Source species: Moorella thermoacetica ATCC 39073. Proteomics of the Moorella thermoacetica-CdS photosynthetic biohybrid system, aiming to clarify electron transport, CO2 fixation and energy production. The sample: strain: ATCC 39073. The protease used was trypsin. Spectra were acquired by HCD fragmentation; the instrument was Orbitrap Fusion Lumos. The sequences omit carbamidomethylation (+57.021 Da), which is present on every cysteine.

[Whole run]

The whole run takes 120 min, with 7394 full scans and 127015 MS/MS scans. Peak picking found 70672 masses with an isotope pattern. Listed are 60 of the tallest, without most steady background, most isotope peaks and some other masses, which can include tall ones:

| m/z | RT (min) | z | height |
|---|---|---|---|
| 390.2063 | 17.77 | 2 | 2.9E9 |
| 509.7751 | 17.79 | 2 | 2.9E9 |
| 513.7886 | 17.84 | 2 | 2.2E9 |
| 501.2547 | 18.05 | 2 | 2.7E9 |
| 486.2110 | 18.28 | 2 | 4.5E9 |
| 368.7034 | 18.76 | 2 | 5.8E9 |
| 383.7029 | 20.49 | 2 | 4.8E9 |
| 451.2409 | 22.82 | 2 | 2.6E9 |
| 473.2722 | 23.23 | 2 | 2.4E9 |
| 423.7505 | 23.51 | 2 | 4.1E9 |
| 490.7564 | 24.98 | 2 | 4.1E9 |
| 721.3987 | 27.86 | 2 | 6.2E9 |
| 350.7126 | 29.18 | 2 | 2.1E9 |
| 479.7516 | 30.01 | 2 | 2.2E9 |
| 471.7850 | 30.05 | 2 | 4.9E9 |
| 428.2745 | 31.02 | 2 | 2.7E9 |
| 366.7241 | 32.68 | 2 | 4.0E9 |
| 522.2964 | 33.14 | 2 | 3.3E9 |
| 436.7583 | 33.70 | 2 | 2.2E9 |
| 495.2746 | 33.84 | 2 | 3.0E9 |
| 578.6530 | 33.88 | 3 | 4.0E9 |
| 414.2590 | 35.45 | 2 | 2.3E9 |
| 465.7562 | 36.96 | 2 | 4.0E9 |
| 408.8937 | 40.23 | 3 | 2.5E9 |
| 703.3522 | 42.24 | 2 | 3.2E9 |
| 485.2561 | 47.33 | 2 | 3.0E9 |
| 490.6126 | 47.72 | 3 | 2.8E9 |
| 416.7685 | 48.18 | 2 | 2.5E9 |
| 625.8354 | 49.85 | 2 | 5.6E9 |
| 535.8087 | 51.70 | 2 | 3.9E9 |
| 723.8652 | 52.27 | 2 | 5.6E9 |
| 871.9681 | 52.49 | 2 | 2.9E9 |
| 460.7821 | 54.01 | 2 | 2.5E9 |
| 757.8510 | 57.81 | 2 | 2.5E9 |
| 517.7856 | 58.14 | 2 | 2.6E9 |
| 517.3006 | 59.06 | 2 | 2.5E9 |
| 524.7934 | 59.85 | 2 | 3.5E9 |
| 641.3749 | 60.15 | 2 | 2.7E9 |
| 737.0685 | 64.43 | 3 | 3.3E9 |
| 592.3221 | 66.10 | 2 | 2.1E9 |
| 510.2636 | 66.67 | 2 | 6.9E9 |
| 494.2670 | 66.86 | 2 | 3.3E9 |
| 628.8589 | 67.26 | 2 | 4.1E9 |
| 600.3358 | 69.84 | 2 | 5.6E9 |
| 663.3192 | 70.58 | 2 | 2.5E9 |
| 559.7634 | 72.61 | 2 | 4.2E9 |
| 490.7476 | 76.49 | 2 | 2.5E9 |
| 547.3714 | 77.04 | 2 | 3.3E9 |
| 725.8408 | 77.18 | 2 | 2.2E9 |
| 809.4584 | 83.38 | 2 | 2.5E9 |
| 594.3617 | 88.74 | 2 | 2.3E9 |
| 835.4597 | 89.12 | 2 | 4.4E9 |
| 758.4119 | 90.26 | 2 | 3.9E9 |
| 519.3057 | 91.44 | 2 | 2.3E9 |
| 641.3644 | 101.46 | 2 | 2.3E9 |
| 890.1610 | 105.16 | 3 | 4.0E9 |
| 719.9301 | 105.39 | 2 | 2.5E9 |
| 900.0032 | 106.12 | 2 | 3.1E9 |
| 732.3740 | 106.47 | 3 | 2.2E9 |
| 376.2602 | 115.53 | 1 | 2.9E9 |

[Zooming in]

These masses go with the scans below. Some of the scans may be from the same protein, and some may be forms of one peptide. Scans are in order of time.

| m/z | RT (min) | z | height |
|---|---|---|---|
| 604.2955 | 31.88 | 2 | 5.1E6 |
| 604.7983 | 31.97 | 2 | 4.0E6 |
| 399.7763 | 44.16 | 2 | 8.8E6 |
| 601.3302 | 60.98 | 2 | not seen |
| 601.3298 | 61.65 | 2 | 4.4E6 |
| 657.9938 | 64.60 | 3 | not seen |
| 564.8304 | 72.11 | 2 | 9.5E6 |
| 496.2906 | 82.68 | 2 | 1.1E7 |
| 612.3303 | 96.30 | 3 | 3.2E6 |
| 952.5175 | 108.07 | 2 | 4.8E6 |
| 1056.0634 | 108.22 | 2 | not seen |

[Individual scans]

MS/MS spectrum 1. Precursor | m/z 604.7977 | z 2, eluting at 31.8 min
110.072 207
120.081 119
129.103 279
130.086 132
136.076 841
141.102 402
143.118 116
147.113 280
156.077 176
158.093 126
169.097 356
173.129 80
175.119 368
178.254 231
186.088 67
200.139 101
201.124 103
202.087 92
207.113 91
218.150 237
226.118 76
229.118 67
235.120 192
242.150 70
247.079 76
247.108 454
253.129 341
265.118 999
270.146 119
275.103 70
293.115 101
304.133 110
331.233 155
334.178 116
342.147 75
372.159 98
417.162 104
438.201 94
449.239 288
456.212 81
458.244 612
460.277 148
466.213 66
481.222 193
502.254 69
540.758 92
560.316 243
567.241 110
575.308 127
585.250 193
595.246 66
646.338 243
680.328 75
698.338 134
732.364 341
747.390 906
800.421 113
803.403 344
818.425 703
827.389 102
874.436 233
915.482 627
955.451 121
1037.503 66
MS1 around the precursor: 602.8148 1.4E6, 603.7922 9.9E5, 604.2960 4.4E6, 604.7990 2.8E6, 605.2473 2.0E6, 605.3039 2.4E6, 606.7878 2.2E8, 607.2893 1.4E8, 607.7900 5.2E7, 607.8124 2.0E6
Ion assignments: 129.10 -> y1-18, 130.09 -> y1-17, 136.08 -> imm(Y), 141.10 -> int. PA-28, 147.11 -> y1, 169.10 -> int. PA, 200.14 -> y2-18, 201.12 -> y2-17, 218.15 -> y2, 265.12 -> a2, 270.15 -> int. PAT, 275.10 -> b2-18, 293.12 -> b2, 331.23 -> y3, 372.16 -> b3-18, 417.16 -> int. TADE, 449.24 -> y9-18(2+), 456.21 -> int. PATAD, 458.24 -> y9(2+), 460.28 -> y4, 575.31 -> y5, 585.25 -> int. PATADE, 646.34 -> y6, 747.39 -> y7, 800.42 -> y8-18, 818.43 -> y8, 915.48 -> y9
Assignment: EYPATADEIAK picked at isotope +1
Conf.: 0.99
Could also be: -

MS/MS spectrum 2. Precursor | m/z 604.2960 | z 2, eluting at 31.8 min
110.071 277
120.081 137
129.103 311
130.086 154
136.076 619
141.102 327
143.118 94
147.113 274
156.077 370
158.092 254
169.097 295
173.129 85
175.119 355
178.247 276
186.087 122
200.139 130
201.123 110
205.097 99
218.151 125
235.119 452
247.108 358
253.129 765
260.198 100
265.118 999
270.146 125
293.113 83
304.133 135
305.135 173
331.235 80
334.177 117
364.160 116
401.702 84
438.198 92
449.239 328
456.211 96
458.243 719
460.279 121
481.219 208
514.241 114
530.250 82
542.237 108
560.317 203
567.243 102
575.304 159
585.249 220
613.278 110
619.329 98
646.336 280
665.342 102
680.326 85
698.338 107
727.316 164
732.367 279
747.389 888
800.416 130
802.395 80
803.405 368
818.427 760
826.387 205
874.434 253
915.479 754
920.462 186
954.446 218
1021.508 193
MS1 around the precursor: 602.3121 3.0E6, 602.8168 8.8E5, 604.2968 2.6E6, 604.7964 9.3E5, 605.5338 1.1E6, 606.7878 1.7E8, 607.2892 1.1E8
Ion assignments: 129.10 -> y1-18, 130.09 -> y1-17, 136.08 -> imm(Y), 141.10 -> int. PA-28, 147.11 -> y1, 169.10 -> int. PA, 200.14 -> y2-18, 201.12 -> y2-17, 218.15 -> y2, 265.12 -> a2, 270.15 -> int. PAT, 293.11 -> b2, 331.24 -> y3, 449.24 -> y9-18(2+), 456.21 -> int. PATAD, 458.24 -> y9(2+), 460.28 -> y4, 575.30 -> y5, 585.25 -> int. PATADE, 646.34 -> y6, 747.39 -> y7, 800.42 -> y8-18, 818.43 -> y8, 915.48 -> y9
Assignment: EYPATADEIAK
Conf.: 0.99
Could also be: -
Further peaks fit a co-eluting peptide: GLYAAGDGAGVTR (2+, m/z 604.31): 175.12 -> y1, 334.18 -> b3, 560.32 -> y6, 732.37 -> y8, 803.41 -> y9, 874.43 -> y10

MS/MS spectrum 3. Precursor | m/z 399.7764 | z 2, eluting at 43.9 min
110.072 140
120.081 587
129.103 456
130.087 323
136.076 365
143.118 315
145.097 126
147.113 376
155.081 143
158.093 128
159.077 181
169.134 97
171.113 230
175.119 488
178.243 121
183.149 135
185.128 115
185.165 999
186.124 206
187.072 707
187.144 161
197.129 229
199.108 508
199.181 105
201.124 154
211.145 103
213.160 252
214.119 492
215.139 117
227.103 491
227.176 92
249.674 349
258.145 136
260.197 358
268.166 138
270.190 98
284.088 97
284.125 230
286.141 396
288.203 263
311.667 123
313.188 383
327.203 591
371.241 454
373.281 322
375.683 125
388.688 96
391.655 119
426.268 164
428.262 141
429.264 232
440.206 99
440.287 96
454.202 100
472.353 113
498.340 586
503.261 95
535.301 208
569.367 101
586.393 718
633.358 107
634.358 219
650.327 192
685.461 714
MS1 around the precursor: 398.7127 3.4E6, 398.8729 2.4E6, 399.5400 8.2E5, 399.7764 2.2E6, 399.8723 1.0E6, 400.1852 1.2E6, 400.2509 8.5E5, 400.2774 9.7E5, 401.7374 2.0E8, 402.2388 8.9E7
Ion assignments: 129.10 -> y1-18, 130.09 -> y1-17, 147.11 -> y1, 185.17 -> a2, 213.16 -> b2, 260.20 -> y2, 313.19 -> int. VNV, 327.20 -> b3, 373.28 -> y3, 426.27 -> b4, 440.29 -> int. NVLL, 472.35 -> y4, 569.37 -> y5-17, 586.39 -> y5, 685.46 -> y6
Assignment: IVNVLLK
Conf.: 0.99
Could also be: -

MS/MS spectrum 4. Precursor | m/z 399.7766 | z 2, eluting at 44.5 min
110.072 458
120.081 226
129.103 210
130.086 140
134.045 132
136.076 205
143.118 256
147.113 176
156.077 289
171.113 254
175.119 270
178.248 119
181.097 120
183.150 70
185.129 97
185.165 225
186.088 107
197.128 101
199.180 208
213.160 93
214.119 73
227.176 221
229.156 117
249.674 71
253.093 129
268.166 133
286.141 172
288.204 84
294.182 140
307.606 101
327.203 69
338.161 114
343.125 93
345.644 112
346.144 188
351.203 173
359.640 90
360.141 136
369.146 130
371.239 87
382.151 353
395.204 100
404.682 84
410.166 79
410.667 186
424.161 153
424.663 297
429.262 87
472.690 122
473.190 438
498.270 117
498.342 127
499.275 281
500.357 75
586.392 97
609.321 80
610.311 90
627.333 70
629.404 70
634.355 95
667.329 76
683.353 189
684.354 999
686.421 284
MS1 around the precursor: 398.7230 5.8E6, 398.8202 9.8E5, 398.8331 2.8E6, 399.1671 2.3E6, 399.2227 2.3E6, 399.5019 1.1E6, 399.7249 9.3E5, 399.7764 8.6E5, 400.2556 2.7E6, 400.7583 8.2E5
Same precursor as scan 3. The peaks in common include scan 3's b2, b3, y1 and y5.
Ion assignments: 129.10 -> y1-18, 130.09 -> y1-17, 147.11 -> y1, 185.17 -> a2, 213.16 -> b2, 327.20 -> b3, 586.39 -> y5
Assignment: IVNVLLK
Conf.: 0.70
Could also be: -

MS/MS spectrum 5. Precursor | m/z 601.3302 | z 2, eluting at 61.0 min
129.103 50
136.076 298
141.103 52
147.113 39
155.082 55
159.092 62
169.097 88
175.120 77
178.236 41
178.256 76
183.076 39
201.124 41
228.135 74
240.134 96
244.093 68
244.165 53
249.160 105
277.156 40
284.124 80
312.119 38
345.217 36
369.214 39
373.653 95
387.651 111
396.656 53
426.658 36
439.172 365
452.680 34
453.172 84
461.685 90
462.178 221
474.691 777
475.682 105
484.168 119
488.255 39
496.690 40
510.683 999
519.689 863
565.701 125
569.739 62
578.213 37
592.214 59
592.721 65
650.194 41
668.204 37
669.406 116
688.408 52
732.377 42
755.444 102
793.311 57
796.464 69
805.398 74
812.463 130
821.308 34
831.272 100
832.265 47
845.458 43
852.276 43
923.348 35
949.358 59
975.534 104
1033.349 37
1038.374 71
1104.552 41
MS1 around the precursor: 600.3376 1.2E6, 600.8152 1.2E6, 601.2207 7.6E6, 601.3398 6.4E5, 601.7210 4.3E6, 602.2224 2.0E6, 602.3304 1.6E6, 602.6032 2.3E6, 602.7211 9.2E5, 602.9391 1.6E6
Ion assignments: 129.10 -> y1-18, 136.08 -> imm(Y), 147.11 -> y1, 244.17 -> y2, 249.16 -> a2, 277.16 -> b2, 796.46 -> y7
Assignment: LYEPDILNPK
Conf.: 0.55
Could also be: -

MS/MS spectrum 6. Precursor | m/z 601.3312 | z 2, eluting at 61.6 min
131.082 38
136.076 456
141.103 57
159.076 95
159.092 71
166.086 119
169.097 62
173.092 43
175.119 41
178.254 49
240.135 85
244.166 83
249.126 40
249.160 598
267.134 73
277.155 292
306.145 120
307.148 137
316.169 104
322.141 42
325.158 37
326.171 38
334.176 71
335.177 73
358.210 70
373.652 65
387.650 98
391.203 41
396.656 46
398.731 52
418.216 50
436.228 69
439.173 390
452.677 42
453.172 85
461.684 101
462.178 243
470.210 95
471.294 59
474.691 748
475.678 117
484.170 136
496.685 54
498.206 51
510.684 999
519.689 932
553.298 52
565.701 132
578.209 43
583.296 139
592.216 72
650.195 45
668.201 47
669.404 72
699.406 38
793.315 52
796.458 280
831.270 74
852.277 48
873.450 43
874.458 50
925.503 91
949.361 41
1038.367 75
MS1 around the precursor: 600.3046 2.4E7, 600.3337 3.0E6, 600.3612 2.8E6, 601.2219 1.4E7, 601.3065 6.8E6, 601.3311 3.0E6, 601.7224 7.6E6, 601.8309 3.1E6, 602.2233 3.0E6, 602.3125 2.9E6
Ion assignments: 136.08 -> imm(Y), 244.17 -> y2, 249.16 -> a2, 277.16 -> b2, 326.17 -> int. PDI, 358.21 -> y3, 398.73 -> y7(2+), 471.29 -> y4, 553.30 -> int. PDILN, 699.41 -> y6, 796.46 -> y7, 925.50 -> y8
Assignment: LYEPDILNPK
Conf.: 0.90
Could also be: -

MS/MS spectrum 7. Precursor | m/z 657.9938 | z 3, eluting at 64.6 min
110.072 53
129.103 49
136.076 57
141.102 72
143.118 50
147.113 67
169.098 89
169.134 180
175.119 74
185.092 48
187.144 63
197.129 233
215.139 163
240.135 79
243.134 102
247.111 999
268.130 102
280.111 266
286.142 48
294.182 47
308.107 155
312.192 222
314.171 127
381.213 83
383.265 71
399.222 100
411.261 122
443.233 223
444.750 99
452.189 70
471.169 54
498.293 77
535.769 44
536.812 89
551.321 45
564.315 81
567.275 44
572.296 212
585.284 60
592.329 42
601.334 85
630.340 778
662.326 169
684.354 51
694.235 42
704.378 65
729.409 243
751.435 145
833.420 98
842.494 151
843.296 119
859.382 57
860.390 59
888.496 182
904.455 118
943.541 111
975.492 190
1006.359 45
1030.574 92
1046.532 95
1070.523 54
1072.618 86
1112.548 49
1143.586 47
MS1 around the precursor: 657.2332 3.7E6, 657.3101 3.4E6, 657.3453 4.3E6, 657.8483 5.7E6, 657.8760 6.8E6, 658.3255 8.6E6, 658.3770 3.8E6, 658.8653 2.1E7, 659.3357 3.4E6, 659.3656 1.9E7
Ion assignments: 110.07 -> imm(H), 129.10 -> y1-18, 136.08 -> imm(Y), 147.11 -> y1, 452.19 -> b5, 662.33 -> b7, 1112.55 -> y10
Assignment: AAGHDPLPTDSDTYLSLAK
Conf.: 0.60
Could also be: -
Further peaks fit a co-eluting peptide: ADPSTLVPGMAVR (2+, m/z 657.35): 175.12 -> y1, 585.28 -> b6, 630.34 -> y6, 684.35 -> b7, 729.41 -> y7, 842.49 -> y8, 943.54 -> y9, 1030.57 -> y10

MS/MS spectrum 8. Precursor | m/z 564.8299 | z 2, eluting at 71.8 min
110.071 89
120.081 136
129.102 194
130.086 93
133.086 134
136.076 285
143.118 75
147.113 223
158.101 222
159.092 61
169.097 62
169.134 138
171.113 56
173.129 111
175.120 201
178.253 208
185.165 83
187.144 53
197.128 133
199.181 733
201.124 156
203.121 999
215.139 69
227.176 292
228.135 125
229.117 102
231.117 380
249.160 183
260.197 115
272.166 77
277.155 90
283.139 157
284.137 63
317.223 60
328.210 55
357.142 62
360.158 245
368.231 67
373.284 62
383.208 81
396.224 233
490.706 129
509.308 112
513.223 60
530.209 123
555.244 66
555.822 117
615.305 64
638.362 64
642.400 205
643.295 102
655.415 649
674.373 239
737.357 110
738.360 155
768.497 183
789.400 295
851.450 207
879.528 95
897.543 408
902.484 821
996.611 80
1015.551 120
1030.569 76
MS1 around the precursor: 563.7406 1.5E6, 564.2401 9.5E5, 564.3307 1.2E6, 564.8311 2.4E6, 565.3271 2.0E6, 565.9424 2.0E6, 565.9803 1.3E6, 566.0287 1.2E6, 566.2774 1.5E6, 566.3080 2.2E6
Ion assignments: 129.10 -> y1-18, 130.09 -> y1-17, 147.11 -> y1, 199.18 -> a2, 227.18 -> b2, 260.20 -> y2, 373.28 -> y3, 555.82 -> prec-18(2+), 674.37 -> y6, 789.40 -> y7, 851.45 -> b8-18, 902.48 -> y8
Assignment: IIIDGEDLIK
Conf.: 0.98
Could also be: -
Further peaks fit a co-eluting peptide: MVELPANLIK (2+, m/z 564.33): 231.12 -> b2, 360.16 -> b3, 655.42 -> y6, 768.50 -> y7, 897.54 -> y8, 996.61 -> y9

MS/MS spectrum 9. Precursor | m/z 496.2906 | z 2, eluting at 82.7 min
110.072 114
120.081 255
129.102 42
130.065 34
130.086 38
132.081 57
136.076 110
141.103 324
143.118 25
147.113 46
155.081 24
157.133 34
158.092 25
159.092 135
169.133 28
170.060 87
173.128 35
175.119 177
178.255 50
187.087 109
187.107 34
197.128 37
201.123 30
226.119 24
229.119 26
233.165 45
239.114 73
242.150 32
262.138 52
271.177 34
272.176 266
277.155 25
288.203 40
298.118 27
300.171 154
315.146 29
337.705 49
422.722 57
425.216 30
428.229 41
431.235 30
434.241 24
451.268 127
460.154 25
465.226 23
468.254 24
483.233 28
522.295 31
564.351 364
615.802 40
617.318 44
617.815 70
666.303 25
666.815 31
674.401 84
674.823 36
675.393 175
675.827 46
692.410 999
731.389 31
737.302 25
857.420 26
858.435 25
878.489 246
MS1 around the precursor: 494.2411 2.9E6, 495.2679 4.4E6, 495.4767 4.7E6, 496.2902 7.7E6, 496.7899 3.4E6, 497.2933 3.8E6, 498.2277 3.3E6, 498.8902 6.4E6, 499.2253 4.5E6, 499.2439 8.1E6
Ion assignments: 136.08 -> imm(Y), 158.09 -> y1-17, 159.09 -> imm(W), 175.12 -> y1, 242.15 -> int. QL, 271.18 -> y2-17, 272.18 -> a2, 277.16 -> int. LY, 288.20 -> y2, 300.17 -> b2, 315.15 -> int. WQ, 428.23 -> b3, 431.24 -> y6-17(2+), 434.24 -> y3-17, 451.27 -> y3, 564.35 -> y4, 692.41 -> y5, 878.49 -> y6
Assignment: LWQLYLR
Conf.: 0.99
Could also be: -

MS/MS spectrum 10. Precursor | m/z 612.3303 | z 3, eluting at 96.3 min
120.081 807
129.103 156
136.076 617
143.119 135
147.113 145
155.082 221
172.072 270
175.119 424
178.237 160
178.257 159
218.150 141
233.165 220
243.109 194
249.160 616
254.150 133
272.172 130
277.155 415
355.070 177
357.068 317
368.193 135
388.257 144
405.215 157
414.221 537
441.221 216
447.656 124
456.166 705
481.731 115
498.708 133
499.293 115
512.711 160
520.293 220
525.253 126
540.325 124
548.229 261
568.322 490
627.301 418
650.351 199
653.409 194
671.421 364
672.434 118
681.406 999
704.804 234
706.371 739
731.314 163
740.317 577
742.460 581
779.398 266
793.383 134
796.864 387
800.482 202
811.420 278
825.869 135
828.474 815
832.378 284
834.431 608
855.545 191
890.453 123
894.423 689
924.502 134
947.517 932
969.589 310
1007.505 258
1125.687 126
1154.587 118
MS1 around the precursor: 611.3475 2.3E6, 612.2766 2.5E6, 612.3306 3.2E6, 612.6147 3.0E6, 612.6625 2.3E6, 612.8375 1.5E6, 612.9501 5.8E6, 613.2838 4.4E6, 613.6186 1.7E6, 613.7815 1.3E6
Ion assignments: 120.08 -> imm(F), 129.10 -> y1-18, 147.11 -> y1, 218.15 -> y2, 388.26 -> y4, 540.33 -> a5, 568.32 -> b5, 650.35 -> y6, 653.41 -> a6, 681.41 -> b6, 779.40 -> y7, 800.48 -> a7, 828.47 -> b7, 894.42 -> y8, 1007.51 -> y9
Assignment: NRPSILFLDEFDAVAK
Conf.: 0.99
Could also be: -

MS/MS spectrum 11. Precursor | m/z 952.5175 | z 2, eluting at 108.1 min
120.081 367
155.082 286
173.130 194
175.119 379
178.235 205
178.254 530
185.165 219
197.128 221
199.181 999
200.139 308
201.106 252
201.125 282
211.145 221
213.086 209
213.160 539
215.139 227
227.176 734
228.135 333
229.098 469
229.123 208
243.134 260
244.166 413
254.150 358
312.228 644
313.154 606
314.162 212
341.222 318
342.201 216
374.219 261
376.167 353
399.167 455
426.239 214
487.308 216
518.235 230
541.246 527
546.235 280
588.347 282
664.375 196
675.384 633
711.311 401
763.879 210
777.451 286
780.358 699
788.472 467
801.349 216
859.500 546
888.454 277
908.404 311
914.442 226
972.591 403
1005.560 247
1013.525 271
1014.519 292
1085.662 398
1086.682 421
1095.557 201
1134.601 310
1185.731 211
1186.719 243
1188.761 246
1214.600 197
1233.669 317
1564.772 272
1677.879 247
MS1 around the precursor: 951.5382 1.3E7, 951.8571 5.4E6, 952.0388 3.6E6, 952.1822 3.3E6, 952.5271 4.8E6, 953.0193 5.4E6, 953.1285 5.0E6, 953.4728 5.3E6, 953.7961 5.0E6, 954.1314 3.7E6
Ion assignments: 120.08 -> imm(F), 199.18 -> a2, 227.18 -> b2, 342.20 -> int. ILD, 664.38 -> y5, 777.45 -> y6, 859.50 -> y7-17, 1005.56 -> y8, 1134.60 -> y9, 1233.67 -> y10, 1564.77 -> y13, 1677.88 -> y14
Assignment: IILDSEVEEVIEQFLK
Conf.: 0.90
Could also be: -

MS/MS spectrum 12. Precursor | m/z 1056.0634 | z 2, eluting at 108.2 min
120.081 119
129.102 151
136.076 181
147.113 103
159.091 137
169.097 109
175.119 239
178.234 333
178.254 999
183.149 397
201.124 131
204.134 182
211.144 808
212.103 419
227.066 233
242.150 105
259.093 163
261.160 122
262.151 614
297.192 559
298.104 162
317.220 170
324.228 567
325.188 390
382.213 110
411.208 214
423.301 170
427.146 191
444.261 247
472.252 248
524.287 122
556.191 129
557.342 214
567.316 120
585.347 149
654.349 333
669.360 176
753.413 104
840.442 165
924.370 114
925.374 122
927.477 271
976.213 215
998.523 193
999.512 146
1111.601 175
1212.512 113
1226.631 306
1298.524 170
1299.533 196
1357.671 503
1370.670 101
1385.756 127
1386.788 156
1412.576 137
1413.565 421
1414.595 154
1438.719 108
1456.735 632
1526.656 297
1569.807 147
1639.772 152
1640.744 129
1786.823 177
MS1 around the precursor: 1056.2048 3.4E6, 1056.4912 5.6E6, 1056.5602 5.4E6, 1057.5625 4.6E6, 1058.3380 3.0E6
Ion assignments: 129.10 -> y1-18, 136.08 -> imm(Y), 147.11 -> y1, 201.12 -> b2, 204.13 -> y2, 317.22 -> y3, 324.23 -> int. PLI, 411.21 -> b4-18, 423.30 -> int. PLIV, 524.29 -> b5-18, 567.32 -> y5, 654.35 -> y6, 753.41 -> y7, 840.44 -> y8, 927.48 -> y9, 998.52 -> y10, 999.51 -> y19(2+), 1111.60 -> y11, 1226.63 -> y12, 1357.67 -> y13, 1438.72 -> y14-18, 1456.74 -> y14, 1569.81 -> y15
Assignment: LSMPLIVMDLASSVSSYLGK
Conf.: 0.99
Could also be: -

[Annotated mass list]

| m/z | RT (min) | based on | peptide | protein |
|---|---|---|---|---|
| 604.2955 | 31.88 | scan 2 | EYPATADEIAK | AAA ATPase (Q2RLR4) |
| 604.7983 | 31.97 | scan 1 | EYPATADEIAK picked at isotope +1 | AAA ATPase (Q2RLR4) |
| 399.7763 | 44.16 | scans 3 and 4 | IVNVLLK | AAA ATPase (Q2RLR4) |
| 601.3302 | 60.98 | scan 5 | LYEPDILNPK (uncertain) | AAA ATPase (Q2RLR4), if the peptide is right |
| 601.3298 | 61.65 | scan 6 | LYEPDILNPK | AAA ATPase (Q2RLR4) |
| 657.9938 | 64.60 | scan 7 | AAGHDPLPTDSDTYLSLAK (uncertain) | AAA ATPase (Q2RLR4), if the peptide is right |
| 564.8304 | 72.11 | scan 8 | IIIDGEDLIK | AAA ATPase (Q2RLR4) |
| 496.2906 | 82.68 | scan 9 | LWQLYLR | AAA ATPase (Q2RLR4) |
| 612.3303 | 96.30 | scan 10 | NRPSILFLDEFDAVAK | AAA ATPase (Q2RLR4) |
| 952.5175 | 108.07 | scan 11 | IILDSEVEEVIEQFLK | AAA ATPase (Q2RLR4) |
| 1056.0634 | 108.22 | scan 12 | LSMPLIVMDLASSVSSYLGK | AAA ATPase (Q2RLR4) |

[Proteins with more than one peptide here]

- Scans 1, 2, 3, 6, 8, 9, 10, 11 and 12: 8 peptides of AAA ATPase (Moth_0291, Q2RLR4). These scans cover residues 37-47, 80-105, 145-164, 178-193, 207-213, 259-265 and 303-312 of its 370 residues. Scans 4, 5 and 7 may belong here too.